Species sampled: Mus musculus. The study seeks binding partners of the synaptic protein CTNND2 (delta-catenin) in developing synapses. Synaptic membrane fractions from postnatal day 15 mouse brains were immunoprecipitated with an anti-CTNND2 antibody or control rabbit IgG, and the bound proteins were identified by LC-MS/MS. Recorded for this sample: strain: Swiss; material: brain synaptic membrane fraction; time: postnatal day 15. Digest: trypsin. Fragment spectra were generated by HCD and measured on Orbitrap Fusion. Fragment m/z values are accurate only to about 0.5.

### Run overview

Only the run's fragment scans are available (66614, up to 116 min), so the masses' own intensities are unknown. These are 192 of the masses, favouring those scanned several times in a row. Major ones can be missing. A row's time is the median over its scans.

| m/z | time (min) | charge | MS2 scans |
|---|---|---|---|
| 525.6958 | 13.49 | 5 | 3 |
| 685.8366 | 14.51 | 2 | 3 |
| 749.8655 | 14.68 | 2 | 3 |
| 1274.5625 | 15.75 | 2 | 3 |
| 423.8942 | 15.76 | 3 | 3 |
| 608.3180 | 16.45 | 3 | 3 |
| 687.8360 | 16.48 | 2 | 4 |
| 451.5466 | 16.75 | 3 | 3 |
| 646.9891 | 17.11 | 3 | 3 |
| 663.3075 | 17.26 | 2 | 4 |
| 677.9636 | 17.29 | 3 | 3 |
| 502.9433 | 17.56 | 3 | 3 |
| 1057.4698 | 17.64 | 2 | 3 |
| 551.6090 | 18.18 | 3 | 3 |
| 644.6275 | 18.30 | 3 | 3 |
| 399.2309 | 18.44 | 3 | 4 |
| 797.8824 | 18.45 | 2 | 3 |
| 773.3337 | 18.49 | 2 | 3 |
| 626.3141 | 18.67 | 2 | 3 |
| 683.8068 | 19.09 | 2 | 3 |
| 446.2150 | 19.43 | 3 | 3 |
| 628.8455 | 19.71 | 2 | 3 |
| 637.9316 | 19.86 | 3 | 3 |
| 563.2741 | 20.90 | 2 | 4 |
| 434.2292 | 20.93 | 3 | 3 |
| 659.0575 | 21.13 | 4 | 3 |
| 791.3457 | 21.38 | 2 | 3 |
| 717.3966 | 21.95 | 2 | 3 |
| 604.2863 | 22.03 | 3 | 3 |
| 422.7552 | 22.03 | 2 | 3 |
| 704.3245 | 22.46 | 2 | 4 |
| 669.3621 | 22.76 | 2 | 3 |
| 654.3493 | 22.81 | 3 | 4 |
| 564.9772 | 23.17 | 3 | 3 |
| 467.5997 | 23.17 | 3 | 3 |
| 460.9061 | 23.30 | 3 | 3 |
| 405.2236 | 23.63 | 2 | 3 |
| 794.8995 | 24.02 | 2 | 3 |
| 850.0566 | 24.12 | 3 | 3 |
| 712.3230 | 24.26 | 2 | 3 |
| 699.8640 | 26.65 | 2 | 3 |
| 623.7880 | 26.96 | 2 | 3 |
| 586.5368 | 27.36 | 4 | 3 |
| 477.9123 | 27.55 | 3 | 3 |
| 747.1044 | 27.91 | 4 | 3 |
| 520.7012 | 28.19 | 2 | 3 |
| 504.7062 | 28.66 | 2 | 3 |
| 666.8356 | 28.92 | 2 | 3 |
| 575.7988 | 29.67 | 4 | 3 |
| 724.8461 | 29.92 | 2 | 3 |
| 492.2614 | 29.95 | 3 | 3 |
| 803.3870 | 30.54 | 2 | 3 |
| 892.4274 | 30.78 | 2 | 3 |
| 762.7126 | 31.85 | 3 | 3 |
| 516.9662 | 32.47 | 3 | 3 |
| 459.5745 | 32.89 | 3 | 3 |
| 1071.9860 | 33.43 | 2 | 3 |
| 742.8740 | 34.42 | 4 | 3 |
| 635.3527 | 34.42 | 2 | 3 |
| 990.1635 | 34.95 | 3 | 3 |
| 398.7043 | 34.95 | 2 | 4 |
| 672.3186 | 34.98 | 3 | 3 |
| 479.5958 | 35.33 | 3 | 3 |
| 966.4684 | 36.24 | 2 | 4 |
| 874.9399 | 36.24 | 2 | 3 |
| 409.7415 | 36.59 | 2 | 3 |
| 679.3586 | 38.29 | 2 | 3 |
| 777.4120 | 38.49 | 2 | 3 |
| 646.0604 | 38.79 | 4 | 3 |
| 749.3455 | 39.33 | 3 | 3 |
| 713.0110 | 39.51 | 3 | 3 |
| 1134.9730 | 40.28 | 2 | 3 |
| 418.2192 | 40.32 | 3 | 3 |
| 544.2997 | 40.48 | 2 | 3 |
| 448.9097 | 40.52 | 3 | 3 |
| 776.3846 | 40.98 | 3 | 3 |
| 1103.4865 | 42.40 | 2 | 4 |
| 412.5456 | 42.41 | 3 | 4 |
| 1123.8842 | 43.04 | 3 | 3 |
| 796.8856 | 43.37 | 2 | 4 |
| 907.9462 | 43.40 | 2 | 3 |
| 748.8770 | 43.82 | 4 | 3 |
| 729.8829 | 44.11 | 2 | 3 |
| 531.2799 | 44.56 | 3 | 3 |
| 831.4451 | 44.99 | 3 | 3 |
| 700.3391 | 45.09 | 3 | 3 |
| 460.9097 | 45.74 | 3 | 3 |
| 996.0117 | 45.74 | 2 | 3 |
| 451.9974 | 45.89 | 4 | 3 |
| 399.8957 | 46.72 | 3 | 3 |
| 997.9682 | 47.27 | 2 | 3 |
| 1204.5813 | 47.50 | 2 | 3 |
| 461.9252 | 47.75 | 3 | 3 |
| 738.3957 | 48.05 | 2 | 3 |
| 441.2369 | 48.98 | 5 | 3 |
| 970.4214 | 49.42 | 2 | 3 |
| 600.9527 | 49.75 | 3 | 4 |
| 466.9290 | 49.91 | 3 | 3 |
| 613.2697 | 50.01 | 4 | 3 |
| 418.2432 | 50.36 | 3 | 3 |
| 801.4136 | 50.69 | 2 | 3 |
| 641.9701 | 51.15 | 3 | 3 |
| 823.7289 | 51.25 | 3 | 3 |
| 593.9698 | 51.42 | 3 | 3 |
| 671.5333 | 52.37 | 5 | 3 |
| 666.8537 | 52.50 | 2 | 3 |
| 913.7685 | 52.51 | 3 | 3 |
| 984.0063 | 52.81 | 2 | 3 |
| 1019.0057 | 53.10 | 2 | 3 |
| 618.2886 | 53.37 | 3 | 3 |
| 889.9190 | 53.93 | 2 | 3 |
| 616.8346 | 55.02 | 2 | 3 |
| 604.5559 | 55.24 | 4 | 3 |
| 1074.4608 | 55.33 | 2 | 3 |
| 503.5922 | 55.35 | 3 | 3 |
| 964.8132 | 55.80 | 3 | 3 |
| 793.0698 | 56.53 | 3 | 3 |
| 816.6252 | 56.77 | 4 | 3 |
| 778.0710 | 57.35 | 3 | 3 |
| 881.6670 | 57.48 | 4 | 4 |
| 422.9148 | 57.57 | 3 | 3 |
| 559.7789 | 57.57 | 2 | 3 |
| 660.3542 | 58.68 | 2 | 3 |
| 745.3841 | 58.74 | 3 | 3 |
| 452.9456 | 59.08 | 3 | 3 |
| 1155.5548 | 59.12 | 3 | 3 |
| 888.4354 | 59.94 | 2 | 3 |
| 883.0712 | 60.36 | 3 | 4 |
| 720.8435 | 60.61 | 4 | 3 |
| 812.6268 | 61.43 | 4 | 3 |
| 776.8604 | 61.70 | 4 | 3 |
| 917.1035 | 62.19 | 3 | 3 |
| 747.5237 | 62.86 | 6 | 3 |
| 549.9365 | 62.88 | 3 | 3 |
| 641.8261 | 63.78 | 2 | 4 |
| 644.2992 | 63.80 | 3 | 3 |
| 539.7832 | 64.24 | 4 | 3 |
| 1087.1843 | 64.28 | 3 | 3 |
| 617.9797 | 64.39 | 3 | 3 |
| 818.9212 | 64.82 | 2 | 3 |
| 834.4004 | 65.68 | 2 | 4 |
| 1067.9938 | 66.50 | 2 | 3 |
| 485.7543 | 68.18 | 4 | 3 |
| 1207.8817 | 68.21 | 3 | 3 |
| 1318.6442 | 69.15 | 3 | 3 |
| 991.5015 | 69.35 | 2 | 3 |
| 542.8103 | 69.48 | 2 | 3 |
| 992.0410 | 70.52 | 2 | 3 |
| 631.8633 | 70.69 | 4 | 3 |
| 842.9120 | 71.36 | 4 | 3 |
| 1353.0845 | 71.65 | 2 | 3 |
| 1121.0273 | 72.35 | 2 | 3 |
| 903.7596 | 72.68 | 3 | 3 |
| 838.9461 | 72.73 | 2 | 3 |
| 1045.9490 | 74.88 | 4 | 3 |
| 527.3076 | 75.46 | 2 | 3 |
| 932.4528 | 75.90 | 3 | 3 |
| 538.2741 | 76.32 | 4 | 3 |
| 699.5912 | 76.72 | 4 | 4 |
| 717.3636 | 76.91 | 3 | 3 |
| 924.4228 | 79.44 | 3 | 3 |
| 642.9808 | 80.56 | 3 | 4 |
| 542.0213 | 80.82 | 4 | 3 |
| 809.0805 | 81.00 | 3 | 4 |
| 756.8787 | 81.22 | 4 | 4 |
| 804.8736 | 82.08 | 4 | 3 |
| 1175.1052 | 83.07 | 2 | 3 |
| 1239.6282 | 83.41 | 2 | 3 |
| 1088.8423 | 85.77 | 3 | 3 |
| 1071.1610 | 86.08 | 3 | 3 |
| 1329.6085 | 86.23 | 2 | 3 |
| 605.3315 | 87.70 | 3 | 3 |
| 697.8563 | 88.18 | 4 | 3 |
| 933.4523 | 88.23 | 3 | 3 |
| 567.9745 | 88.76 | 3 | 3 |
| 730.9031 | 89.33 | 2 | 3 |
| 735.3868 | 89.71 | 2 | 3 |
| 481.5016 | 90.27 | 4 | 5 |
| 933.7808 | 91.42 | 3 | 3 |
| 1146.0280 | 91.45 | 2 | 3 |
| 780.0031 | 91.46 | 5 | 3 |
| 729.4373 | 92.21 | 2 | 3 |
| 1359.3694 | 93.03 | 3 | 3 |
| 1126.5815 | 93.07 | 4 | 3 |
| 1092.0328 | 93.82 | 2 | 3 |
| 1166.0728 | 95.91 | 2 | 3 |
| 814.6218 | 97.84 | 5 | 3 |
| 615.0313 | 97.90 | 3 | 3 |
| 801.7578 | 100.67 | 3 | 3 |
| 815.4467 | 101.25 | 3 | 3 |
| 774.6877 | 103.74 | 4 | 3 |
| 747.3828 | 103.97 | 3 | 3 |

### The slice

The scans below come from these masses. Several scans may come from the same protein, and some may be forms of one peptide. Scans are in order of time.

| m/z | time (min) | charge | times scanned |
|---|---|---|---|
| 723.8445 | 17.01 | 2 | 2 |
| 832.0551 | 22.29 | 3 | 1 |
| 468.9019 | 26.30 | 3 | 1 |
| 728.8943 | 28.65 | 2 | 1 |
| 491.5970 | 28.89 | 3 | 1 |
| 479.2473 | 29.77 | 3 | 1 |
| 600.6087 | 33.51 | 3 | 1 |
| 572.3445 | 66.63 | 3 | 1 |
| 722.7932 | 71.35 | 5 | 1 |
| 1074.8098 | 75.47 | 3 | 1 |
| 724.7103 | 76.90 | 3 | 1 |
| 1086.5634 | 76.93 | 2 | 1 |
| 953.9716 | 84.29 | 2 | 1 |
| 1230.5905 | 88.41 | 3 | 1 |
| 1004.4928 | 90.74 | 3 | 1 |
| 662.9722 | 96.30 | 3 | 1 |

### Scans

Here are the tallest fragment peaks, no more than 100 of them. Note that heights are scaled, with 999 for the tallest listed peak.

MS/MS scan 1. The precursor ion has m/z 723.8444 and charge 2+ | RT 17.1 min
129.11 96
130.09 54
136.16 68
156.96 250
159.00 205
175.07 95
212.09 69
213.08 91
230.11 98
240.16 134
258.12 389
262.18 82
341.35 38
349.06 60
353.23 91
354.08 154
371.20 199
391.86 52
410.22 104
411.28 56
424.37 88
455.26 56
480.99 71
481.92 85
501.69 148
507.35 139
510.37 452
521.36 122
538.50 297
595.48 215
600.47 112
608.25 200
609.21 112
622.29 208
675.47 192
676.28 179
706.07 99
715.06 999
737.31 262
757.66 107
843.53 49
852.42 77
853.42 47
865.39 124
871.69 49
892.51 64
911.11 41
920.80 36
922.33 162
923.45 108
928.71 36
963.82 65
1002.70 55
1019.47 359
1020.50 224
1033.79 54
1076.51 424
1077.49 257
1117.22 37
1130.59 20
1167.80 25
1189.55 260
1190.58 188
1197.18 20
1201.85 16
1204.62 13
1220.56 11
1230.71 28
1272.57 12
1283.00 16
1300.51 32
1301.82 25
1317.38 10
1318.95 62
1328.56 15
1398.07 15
Annotation: y1 175.07, a2 230.11, b2-H2O 240.16, b2 258.12, y2 262.18, y3 349.06, b3-H2O 353.23, b3-NH3 354.08, b3 371.20, b4-H2O 410.22, y8-H2O++ 424.37, y5 or b5-H2O 507.35, y10++ 510.37, y12++ 595.48, y6 608.25, prec-H2O++ 715.06, y7 737.31, y8 865.39, y9 922.33, y9 isotope 923.45, y10 1019.47, y10 isotope 1020.50, y11 1076.51, y11 isotope 1077.49, y12 1189.55, y12 isotope 1190.58, b13 1272.57, y13-H2O 1300.51
Interpretation: QELGPGQETGTSSR, 0.99
Source protein: Microtubule cross-linking factor 1 (Mtcl1, Q3UHU5)

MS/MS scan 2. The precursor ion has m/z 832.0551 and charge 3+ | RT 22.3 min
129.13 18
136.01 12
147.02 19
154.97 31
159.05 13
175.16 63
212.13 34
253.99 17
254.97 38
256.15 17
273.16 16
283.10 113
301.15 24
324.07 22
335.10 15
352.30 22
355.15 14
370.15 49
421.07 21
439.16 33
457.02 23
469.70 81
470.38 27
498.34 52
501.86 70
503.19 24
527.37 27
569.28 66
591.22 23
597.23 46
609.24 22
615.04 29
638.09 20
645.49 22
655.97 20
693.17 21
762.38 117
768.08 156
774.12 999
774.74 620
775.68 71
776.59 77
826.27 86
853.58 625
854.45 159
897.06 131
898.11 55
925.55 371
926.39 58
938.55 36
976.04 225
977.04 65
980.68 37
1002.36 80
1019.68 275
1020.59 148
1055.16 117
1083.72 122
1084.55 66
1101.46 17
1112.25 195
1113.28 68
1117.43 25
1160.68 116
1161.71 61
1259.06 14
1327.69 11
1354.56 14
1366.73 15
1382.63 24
Annotation: a4 301.15, b6-H2O 439.16, b6 457.02, y9++ 469.70, y4 498.34, y5 569.28, y12++ 655.97, y25+++ 774.12, y15++ 776.59, prec-H2O+++ 826.27, y17++ 853.58, y18++ 897.06, y19++ 925.55, y9 938.55, y20++ 976.04, y21++ 1019.68, y22++ 1055.16, y23++ 1083.72, y24++ 1112.25, b26++ or y25++ 1160.68
Interpretation: SSPGGASTGSPGPGSQEDVGGRAPPER, 0.99
Source protein: Microtubule cross-linking factor 1 (Mtcl1, Q3UHU5)

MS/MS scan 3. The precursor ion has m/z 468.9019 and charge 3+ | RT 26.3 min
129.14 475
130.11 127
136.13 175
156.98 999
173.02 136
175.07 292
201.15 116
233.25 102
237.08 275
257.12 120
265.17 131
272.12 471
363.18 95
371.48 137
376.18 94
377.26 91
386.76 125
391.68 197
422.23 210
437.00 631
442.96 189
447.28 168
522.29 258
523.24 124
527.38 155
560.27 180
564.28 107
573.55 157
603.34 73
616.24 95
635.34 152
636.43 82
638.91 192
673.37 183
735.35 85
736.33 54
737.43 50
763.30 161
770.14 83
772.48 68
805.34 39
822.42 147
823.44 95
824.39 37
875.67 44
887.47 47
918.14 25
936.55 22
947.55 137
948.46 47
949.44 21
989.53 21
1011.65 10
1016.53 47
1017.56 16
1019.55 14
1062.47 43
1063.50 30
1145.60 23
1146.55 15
Annotation: immonium Y 136.13, y1-H2O 156.98, y1 175.07, y6++ 386.76, y4 522.29, y9-H2O++ 564.28, y9++ 573.55, b10++ or b5-NH3 616.24, y5 635.34, y5 isotope 636.43, y10++ 638.91, b6 770.14, y6 772.48, y7 887.47, y8 1016.53, y8 isotope 1017.56, y9 1145.60, y9 isotope 1146.55
Interpretation: KMEEDHLYALR, 0.99
Source protein: a variant or close relative of Microtubule cross-linking factor 1 (Mtcl1, Q3UHU5)

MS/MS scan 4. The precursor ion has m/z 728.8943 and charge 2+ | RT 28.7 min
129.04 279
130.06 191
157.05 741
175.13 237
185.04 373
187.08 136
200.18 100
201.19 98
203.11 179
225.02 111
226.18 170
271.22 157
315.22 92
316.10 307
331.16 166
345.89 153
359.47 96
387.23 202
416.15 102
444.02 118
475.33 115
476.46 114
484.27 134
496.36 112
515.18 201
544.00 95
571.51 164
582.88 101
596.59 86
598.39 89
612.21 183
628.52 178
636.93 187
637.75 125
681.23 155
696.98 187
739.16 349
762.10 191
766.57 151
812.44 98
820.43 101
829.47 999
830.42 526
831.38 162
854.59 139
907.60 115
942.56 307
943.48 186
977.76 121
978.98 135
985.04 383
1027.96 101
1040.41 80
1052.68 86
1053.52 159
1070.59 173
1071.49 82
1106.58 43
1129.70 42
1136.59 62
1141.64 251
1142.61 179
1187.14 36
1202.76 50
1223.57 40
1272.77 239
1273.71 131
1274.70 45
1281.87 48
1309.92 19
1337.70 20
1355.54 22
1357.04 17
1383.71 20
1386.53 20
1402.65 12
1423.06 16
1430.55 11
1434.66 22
Annotation: y1-H2O 129.04, a2 157.05, b2 185.04, y2-H2O 200.18, b3 316.10, b4 387.23, y4 475.33, b5 515.18, y10++ 571.51, y11++ 636.93, y7-NH3 812.44, y7 829.47, y7 isotope 830.42, y8 942.56, y8 isotope 943.48, y9-H2O 1052.68, y9-NH3 1053.52, y9 1070.59, y9 isotope 1071.49, y10 1141.64, y10 isotope 1142.61, y11 1272.77, y11 isotope 1273.71
Interpretation: AIMAQLPQEEKAK, 0.99
Source protein: Catenin alpha-2 (Ctnna2, Q61301)

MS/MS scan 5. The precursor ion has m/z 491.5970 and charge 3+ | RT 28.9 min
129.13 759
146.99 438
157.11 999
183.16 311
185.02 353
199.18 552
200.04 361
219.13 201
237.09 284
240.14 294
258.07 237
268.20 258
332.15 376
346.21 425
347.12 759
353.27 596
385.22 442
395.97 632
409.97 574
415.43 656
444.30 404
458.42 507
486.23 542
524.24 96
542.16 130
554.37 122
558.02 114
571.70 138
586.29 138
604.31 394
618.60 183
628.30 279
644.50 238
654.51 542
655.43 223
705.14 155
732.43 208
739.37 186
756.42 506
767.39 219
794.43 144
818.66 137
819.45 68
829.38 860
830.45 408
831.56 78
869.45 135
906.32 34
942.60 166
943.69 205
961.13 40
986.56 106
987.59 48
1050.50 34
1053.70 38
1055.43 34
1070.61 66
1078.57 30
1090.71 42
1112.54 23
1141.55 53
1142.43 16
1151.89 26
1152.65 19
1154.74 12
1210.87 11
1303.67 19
Compared with scan 4, the neutral mass is about 16.00 Da heavier. Recurring here: scan 4's b2, y7, y8, y9, y10 and y10++. Shifted by that mass: scan 4's b3 to 332.15.
Annotation: y1-H2O 129.13, y1 146.99, a2 157.11, b2 185.02, b3 332.15, y3 346.21, y7++ 415.43, y10++ 571.70, y5-H2O 586.29, y5 604.31, b11++ 628.30, b6 or y11++ 644.50, y6 732.43, y7 829.38, y7 isotope 830.45, b8 869.45, y8 942.60, y9 1070.61, y10 1141.55, y10 isotope 1142.43
Interpretation: AIM[+15.9949]AQLPQEEKAK, 0.99
Source protein: Catenin alpha-2 (Ctnna2, Q61301)

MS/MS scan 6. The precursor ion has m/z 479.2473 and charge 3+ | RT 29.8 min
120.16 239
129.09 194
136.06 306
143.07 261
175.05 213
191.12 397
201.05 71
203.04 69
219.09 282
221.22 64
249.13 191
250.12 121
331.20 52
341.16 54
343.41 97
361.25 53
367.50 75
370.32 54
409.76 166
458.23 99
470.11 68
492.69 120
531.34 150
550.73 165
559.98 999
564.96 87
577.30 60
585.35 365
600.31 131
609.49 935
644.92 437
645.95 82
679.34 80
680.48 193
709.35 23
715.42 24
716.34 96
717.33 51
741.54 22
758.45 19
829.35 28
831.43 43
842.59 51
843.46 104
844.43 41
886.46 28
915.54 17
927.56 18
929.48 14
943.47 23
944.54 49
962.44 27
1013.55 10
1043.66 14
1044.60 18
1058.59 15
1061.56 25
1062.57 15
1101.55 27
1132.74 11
Annotation: immonium F 120.16, y1 175.05, a2 191.12, b2-H2O 201.05, b2 219.09, y2 331.20, b8-H2O++ 343.41, b5-H2O 458.23, y10++ 531.34, y11-H2O++ 550.73, y11++ 559.98, y12-H2O++ 600.31, y12++ 609.49, y13++ 644.92, y6-H2O 715.42, y6-NH3 716.34, y6-NH3 isotope 717.33, y8-NH3 886.46, y9-NH3 943.47, y10 1061.56, y10 isotope 1062.57, y11-NH3 1101.55
Interpretation: FAVGTGGLGSEERR, 0.99
Source protein: Beta-1,3-galactosyltransferase 6 (B3galt6, Q91Z92)

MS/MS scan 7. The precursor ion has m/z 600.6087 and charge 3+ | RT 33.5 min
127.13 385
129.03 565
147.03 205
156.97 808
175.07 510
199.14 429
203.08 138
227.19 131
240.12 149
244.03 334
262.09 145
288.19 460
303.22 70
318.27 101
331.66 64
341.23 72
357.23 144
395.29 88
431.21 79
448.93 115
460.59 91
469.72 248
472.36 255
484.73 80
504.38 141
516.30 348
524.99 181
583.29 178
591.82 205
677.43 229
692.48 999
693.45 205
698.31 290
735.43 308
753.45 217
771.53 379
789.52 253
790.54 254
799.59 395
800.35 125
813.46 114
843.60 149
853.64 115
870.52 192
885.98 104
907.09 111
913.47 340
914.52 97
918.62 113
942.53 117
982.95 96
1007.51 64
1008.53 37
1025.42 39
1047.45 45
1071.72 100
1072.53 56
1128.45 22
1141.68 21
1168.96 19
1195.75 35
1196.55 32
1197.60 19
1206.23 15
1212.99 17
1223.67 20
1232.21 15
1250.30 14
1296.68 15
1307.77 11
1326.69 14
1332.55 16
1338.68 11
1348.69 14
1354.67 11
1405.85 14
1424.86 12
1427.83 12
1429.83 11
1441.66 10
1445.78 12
Annotation: y1-H2O 156.97, y1 175.07, b2 203.08, y2 303.22, y3-NH3 472.36, y9++ 504.38, y13++ 677.43, y15-H2O++ 790.54, y15++ 799.59, y7 or b16++ 813.46, y8 870.52, y9 1007.51, y9 isotope 1008.53, b12 1141.68, y11 1195.75, y11 isotope 1196.55, y12 1296.68
Interpretation: AMEDGTTSHGGPGLWQR, 0.99
Source protein: RIKEN cDNA 4933427D14 gene (4933427D14Rik, A0A0N4SUT6)

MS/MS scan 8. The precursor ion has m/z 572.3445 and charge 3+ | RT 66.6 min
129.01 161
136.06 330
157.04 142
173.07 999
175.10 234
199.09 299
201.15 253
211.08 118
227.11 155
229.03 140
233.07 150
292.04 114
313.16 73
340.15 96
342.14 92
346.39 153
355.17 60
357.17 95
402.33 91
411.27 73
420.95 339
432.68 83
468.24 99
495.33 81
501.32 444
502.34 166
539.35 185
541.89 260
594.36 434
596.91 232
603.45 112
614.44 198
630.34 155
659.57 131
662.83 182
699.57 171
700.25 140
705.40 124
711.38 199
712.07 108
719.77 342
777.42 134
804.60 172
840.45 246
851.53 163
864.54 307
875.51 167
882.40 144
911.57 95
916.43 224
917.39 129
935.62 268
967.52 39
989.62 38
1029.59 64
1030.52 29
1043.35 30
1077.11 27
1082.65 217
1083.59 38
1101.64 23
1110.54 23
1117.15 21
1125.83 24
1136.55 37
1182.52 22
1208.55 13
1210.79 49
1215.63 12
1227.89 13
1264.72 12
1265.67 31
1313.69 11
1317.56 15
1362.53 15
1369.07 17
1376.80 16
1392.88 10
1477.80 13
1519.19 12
Annotation: y1-H2O or a1 129.01, b7++ 346.39, y8++ 420.95, b5 495.33, y5 501.32, y5 isotope 502.34, b6 594.36, y6 614.44, y13-H2O++ 630.34, b15-H2O++ or b15-NH3++ 719.77, b8 804.60, y8 840.45, b9 875.51, y9 911.57, b11 1101.64
Interpretation: RPAIGVPLAPEIPGSLK, 0.99
Source protein: RIKEN cDNA 4933427D14 gene (4933427D14Rik, A0A0N4SUT6)

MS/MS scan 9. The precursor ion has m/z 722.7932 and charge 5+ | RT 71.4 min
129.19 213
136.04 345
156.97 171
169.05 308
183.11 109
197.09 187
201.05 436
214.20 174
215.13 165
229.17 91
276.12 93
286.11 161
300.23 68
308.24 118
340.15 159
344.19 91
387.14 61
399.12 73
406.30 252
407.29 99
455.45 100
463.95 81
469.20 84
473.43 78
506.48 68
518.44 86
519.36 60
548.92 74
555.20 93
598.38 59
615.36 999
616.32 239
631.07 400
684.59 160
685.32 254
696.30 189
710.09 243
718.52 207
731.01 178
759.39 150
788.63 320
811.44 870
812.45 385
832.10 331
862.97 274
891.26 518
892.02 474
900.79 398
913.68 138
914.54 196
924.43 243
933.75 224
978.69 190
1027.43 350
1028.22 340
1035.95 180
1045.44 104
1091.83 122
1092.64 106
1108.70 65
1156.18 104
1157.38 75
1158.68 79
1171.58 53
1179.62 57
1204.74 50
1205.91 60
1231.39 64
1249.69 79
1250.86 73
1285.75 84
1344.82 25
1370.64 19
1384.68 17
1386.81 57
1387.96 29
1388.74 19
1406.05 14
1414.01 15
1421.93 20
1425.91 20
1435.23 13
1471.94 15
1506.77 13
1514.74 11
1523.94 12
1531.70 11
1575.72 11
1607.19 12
Annotation: y1-H2O 129.19, a2 201.05, b2 229.17, y2 276.12, y5++ 308.24, b3 344.19, y3-H2O 387.14, y7++ 406.30, b8++ 455.45, y4 518.44, y5 615.36, y5 isotope 616.32, y6-H2O 696.30, y7 811.44, y7 isotope 812.45, b23+++ 862.97, b24+++ or y24+++ 900.79, b16++ 913.68, b25+++ 933.75, b18++ 1027.43, b19++ 1091.83, b20++ 1156.18, y21-H2O++ 1171.58, b11 1249.69, b11 isotope 1250.86, b12 1386.81, b12 isotope 1387.96
Interpretation: DIDVVRPNIVKHPLTQEVKECDGIVPVPLEEK picked at isotope +1, 0.98
Source protein: Small ribosomal subunit protein bS6m (Mrps6, P58064)

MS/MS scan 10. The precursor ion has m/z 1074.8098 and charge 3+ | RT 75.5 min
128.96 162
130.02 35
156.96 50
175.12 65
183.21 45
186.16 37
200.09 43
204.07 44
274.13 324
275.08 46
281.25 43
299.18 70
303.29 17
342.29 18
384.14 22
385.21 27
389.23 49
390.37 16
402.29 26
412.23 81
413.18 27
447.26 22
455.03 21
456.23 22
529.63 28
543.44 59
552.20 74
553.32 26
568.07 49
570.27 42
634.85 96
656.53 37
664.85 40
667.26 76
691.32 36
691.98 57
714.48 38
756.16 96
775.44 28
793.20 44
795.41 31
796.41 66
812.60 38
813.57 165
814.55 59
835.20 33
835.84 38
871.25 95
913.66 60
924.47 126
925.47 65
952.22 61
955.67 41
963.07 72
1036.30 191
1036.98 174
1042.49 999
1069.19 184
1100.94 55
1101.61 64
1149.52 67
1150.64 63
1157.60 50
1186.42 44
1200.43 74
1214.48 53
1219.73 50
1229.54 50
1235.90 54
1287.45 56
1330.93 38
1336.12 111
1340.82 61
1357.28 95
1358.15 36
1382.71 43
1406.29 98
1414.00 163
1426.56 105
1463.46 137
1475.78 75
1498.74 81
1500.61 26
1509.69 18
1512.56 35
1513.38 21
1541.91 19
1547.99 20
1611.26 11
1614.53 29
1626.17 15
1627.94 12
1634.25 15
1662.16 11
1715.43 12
Annotation: y1 175.12, b2 200.09, y2 274.13, b3 299.18, y3 389.23, y3 isotope 390.37, b4 412.23, b4 isotope 413.18, y4 552.20, y4 isotope 553.32, b10++ 570.27, b11++ 634.85, y5 667.26, b13++ 756.16, b7-NH3 795.41, y6 796.41, b7 812.60, b14++ 813.57, b15++ 871.25, b8 913.66, y7 924.47, y7 isotope 925.47, b17-H3PO4++ 963.07, b18-H3PO4++ 1036.98, prec-H2O+++ 1069.19, b19-H3PO4++ 1100.94, y9 1200.43, b21-H3PO4++ 1229.54, b22++ 1336.12, y22-H3PO4++ 1357.28, y22++ 1406.29, y23-H3PO4++ 1414.00, b24-H3PO4++ 1426.56, y24-H3PO4++ 1463.46, b25-H3PO4++ 1475.78, y25-H3PO4++ 1498.74, y13-H3PO4 1614.53
Interpretation: KAVLMIRTPEELEDDS[+79.9663]DFEQEDYDVR, 0.95
Source protein: Catenin alpha-2 (Ctnna2, Q61301)

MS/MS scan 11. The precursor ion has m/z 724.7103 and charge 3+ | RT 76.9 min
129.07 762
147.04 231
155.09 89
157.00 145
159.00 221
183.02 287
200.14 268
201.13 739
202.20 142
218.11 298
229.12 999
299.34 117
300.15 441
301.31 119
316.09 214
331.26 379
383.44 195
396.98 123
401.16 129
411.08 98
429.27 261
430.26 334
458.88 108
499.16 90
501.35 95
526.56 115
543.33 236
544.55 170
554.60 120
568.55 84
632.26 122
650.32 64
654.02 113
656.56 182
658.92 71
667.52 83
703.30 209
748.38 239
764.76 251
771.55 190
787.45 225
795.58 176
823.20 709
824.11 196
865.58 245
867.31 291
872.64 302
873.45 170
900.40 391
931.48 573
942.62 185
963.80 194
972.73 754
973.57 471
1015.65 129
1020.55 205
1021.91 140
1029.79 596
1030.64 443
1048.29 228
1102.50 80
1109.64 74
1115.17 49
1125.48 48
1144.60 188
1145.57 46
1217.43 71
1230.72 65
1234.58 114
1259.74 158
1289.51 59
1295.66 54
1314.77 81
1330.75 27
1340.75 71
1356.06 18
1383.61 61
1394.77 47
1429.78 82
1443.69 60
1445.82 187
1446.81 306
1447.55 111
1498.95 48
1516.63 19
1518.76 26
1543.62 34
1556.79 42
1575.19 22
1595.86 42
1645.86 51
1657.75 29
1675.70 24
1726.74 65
Annotation: y1-H2O 129.07, y1 147.04, immonium W 159.00, y2-H2O 200.14, a2 201.13, y2 218.11, b2 229.12, b3 300.15, y3 331.26, a4 401.16, b4 429.27, y4 430.26, y5 543.33, y6 656.56, y7 771.55, y14++ 787.45, y15++ 823.20, y16++ 872.64, y9 942.62, y18++ 972.73, y19++ or y10 1029.79, b10-H2O 1125.48, y11 1144.60, y11 isotope 1145.57, b11 1230.72, y12 1259.74, b13-H2O 1383.61, y13 1445.82, b14 1516.63, y14-NH3 1556.79
Interpretation: LDAEVAKWDDSGNDIIVLAK, 0.99
Source protein: Catenin alpha-2 (Ctnna2, Q61301)

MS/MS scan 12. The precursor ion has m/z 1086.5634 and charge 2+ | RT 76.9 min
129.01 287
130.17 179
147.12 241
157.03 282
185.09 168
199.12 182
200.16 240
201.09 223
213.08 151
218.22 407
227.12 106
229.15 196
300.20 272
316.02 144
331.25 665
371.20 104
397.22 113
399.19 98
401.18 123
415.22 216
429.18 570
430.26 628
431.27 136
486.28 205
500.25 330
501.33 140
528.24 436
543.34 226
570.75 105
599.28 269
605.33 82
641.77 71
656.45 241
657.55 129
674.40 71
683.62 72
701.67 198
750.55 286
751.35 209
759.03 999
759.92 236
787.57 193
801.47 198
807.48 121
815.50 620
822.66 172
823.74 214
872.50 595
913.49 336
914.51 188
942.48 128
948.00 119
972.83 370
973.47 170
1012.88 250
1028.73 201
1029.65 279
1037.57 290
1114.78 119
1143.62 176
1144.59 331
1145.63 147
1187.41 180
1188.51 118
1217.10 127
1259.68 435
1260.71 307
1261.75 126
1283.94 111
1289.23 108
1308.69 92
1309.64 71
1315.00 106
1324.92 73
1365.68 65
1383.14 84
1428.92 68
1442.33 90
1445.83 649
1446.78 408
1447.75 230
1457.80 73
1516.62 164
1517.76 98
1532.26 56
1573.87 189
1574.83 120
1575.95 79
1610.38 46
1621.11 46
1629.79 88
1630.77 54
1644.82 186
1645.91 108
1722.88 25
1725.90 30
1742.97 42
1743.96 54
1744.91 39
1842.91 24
Same neutral mass as scan 11, in a different charge state and at about the same time. The peaks in common include scan 11's y6, y9, y11, y12, y13, y14++, y16++ and y18++.
Annotation: y1 147.12, y2-H2O 200.16, y2 218.22, b2 229.15, b3 300.20, y3 331.25, a4 401.18, b4 429.18, y4 430.26, y4 isotope 431.27, a5 500.25, b5 528.24, y5 543.34, b6 599.28, y6 656.45, y6 isotope 657.55, b14++ 759.03, y14++ 787.57, b15++ 815.50, y16++ 872.50, b8 913.49, b8 isotope 914.51, y9 942.48, y18++ 972.83, y10 1029.65, b10 1143.62, y11 1144.59, y11 isotope 1145.63, y12 1259.68, y12 isotope 1260.71, y13 1445.83, y13 isotope 1446.78, b14 1516.62, b14 isotope 1517.76, y14 1573.87, y14 isotope 1574.83, b15 1629.79, b15 isotope 1630.77, y15 1644.82, y15 isotope 1645.91, b16 1742.97, y16 1743.96, y16 isotope 1744.91
Interpretation: LDAEVAKWDDSGNDIIVLAK, 0.99
Source protein: Catenin alpha-2 (Ctnna2, Q61301)

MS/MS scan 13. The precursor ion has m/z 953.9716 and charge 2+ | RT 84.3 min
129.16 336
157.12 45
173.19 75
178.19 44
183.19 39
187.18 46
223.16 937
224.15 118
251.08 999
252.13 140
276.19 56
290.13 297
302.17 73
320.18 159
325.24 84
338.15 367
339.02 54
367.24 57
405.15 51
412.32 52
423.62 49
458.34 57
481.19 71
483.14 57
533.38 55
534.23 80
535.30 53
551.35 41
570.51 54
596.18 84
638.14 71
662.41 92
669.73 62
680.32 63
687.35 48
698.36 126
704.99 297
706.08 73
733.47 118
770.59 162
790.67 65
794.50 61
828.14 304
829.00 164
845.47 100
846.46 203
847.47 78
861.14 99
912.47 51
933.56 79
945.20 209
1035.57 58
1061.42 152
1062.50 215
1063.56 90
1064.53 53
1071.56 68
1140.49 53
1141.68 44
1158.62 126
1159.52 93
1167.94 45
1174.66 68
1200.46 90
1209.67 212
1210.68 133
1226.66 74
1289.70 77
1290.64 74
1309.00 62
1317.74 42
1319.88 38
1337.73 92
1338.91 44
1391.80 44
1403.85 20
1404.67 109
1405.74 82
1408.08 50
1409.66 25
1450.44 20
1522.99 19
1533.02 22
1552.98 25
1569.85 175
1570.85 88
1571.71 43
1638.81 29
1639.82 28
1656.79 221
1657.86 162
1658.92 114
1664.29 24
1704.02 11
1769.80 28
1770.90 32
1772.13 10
Annotation: a2 223.16, b2 251.08, b3-H2O 320.18, b3 338.15, y4-H2O 481.19, b5 534.23, b6 662.41, y6-H2O 680.32, y12++ 687.35, y6 698.36, b13++ 704.99, b7 733.47, b14++ 770.59, b15++ 828.14, y7 845.47, b8 846.46, b8 isotope 847.47, b9 933.56, prec-H2O++ 945.20, y9 1061.42, b10 1062.50, b10 isotope 1063.56, y10 1174.66, b11 1209.67, b11 isotope 1210.68, b12 1337.73, b12 isotope 1338.91, b13-NH3 1391.80, y14 1569.85, y14 isotope 1570.85, y15-H2O 1638.81, y15 1656.79, y15 isotope 1657.86, y16 1769.80, y16 isotope 1770.90
Interpretation: HISPVQALSEFKAMDSF, 0.99
Source protein: Catenin alpha-2 (Ctnna2, Q61301)

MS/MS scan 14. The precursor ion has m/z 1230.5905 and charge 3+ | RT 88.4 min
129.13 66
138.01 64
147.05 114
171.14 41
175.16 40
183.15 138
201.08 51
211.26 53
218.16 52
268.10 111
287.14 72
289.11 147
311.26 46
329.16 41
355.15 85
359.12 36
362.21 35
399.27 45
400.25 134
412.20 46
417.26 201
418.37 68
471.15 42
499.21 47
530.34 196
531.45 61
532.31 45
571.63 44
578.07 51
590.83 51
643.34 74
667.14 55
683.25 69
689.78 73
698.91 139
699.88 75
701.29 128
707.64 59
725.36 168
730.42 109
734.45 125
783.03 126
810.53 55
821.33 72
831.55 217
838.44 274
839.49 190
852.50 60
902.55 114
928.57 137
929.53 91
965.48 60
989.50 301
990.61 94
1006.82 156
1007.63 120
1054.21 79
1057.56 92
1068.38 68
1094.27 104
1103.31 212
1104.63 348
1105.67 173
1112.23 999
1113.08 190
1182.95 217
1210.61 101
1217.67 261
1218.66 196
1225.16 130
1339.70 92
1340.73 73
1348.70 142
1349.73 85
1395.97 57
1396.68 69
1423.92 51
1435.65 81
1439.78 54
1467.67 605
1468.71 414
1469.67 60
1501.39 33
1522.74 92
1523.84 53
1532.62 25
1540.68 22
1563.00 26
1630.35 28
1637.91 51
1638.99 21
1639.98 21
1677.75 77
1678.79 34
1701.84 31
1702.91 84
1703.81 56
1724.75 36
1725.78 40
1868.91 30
Annotation: y1-H2O 129.13, y1 147.05, y2-NH3 201.08, y2 218.16, b3 287.14, y3 289.11, y4-H2O 399.27, b4 400.25, y4 417.26, y4 isotope 418.37, y5 530.34, y5 isotope 531.45, y6 643.34, b14++ 698.91, b7 725.36, y7 730.42, b15++ 734.45, b16++ 783.03, b8-NH3 821.33, y8 831.55, b8 838.44, y9 902.55, y10 989.50, y10 isotope 990.61, y21++ 1006.82, y11 1104.63, y11 isotope 1105.67, y23++ 1112.23, b12 1210.61, y12 1217.67, y12 isotope 1218.66, b13 1339.70, b13 isotope 1340.73, y13 1348.70, y13 isotope 1349.73, b14 1396.68, y14 1435.65, b15 1467.67, b15 isotope 1468.71, y15 1522.74, y15 isotope 1523.84, b17 1677.75, b17 isotope 1678.79, y17 1724.75, y17 isotope 1725.78, y19 1868.91
Interpretation: ASQLSTHLPTCAEGAPIGSGSSDSSMLDSATSLIQAAK, 0.99
Source protein: Catenin alpha-2 (Ctnna2, Q61301)

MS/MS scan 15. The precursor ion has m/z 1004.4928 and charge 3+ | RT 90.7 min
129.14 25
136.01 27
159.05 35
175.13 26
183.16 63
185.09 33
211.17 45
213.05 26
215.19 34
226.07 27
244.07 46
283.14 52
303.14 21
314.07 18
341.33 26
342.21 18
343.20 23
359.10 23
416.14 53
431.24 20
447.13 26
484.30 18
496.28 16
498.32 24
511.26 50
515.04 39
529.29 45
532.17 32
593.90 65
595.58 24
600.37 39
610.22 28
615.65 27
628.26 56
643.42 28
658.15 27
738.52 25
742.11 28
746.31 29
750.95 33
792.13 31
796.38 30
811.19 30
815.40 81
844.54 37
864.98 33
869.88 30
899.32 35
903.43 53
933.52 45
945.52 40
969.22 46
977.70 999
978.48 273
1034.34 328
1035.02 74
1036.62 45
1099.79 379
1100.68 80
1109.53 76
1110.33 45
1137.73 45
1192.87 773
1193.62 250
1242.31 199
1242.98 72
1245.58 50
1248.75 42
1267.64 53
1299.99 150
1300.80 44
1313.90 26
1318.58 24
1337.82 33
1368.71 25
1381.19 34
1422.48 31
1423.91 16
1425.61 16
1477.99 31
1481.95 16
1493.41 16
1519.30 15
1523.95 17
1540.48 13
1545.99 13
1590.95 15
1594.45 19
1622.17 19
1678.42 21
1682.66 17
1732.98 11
Annotation: immonium W 159.05, y1 175.13, b5-H2O 511.26, b5 529.29, y11++ 593.90, b6-H2O 610.22, b6 628.26, y13++ 750.95, b7-H2O 796.38, y14++ 815.40, y15++ 864.98, y8 903.43, b8 945.52, y17++ 977.70, y18++ 1034.34, y19++ 1099.79, y20++ 1192.87, y21++ 1242.31, y22++ 1299.99
Interpretation: LGDQDVWMLPQVEWQPGETLRGTAER, 0.99
Source protein: Large ribosomal subunit protein mL46 (Mrpl46, Q9EQI8)

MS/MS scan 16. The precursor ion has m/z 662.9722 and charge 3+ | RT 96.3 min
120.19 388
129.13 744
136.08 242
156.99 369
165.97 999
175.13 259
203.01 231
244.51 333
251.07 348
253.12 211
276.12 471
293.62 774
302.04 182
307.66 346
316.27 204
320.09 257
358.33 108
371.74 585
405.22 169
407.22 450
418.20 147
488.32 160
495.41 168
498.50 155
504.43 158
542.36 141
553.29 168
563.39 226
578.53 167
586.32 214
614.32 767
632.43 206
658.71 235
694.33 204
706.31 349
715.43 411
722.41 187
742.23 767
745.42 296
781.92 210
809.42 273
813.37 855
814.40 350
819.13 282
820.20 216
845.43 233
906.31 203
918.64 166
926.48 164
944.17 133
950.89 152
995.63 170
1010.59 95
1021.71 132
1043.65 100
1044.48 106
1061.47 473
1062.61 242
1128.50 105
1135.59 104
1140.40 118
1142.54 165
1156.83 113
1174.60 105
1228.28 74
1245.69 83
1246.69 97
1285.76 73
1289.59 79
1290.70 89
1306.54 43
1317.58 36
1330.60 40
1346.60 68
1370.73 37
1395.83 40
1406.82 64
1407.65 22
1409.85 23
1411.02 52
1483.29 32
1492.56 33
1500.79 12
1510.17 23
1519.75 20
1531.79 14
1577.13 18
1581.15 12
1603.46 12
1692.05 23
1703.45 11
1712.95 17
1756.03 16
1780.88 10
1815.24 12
Against scan 13, the neutral mass is about 79.97 Da heavier. Shared peaks include scan 13's b2, y7, y9 and y10. Shifted by that mass: scan 13's b3 to 418.20, b5 to 614.32, b6 to 742.23, b7 to 813.37, b8 to 926.48.
Annotation: immonium F 120.19, y1 165.97, b2 251.07, y2 253.12, b5++ 307.66, b3-H3PO4 320.09, b7-H3PO4++ 358.33, b6++ 371.74, b7++ 407.22, b3 418.20, a5 586.32, b5 614.32, b7-H3PO4 715.43, b6 742.23, b7 813.37, b7 isotope 814.40, b15-H3PO4++ 819.13, y7 845.43, b8 926.48, b10-H3PO4 or y9-NH3 1044.48, y9 1061.47, y9 isotope 1062.61, b10 1142.54, y10 1174.60, y11 1245.69, b11 1289.59
Interpretation: HIS[+79.9663]PVQALSEFKAMDSF, 0.98
Source protein: Catenin alpha-2 (Ctnna2, Q61301)

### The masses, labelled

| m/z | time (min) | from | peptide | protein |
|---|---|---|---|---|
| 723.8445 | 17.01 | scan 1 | QELGPGQETGTSSR | Mtcl1 |
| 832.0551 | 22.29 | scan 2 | SSPGGASTGSPGPGSQEDVGGRAPPER | Mtcl1 |
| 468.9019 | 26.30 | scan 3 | KMEEDHLYALR | a variant or close relative of Mtcl1 |
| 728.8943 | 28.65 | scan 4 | AIMAQLPQEEKAK | Ctnna2 |
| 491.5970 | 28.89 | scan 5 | AIM[+15.9949]AQLPQEEKAK | Ctnna2 |
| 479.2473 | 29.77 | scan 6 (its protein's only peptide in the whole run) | FAVGTGGLGSEERR | B3galt6 (rests on one peptide) |
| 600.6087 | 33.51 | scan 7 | AMEDGTTSHGGPGLWQR | RIKEN cDNA 4933427D14 gene (A0A0N4SUT6) |
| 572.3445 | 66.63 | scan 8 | RPAIGVPLAPEIPGSLK | RIKEN cDNA 4933427D14 gene (A0A0N4SUT6) |
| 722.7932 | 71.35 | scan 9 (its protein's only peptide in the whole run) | DIDVVRPNIVKHPLTQEVKECDGIVPVPLEEK picked at isotope +1 | Mrps6 (rests on one peptide) |
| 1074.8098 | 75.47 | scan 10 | KAVLMIRTPEELEDDS[+79.9663]DFEQEDYDVR | Ctnna2 |
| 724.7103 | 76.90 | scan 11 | LDAEVAKWDDSGNDIIVLAK | Ctnna2 |
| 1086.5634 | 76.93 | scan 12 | LDAEVAKWDDSGNDIIVLAK | Ctnna2 |
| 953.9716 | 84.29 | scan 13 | HISPVQALSEFKAMDSF | Ctnna2 |
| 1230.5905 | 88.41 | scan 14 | ASQLSTHLPTCAEGAPIGSGSSDSSMLDSATSLIQAAK | Ctnna2 |
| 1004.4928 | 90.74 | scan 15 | LGDQDVWMLPQVEWQPGETLRGTAER | Mrpl46 |
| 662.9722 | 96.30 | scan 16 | HIS[+79.9663]PVQALSEFKAMDSF | Ctnna2 |

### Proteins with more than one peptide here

- Scans 1, 2 and 3: 3 peptides of Microtubule cross-linking factor 1 (Mtcl1, Q3UHU5) or of its close relatives.
- Scans 4, 5, 10, 11, 12, 13, 14 and 16: 5 peptides of Catenin alpha-2 (Ctnna2, Q61301). These scans cover residues 625-650, 670-682, 697-716, 833-870 and 937-953 of its 953 residues.
- Scans 7 and 8: 2 peptides of RIKEN cDNA 4933427D14 gene (4933427D14Rik, A0A0N4SUT6). These scans cover residues 337-353 and 624-640 of its 962 residues.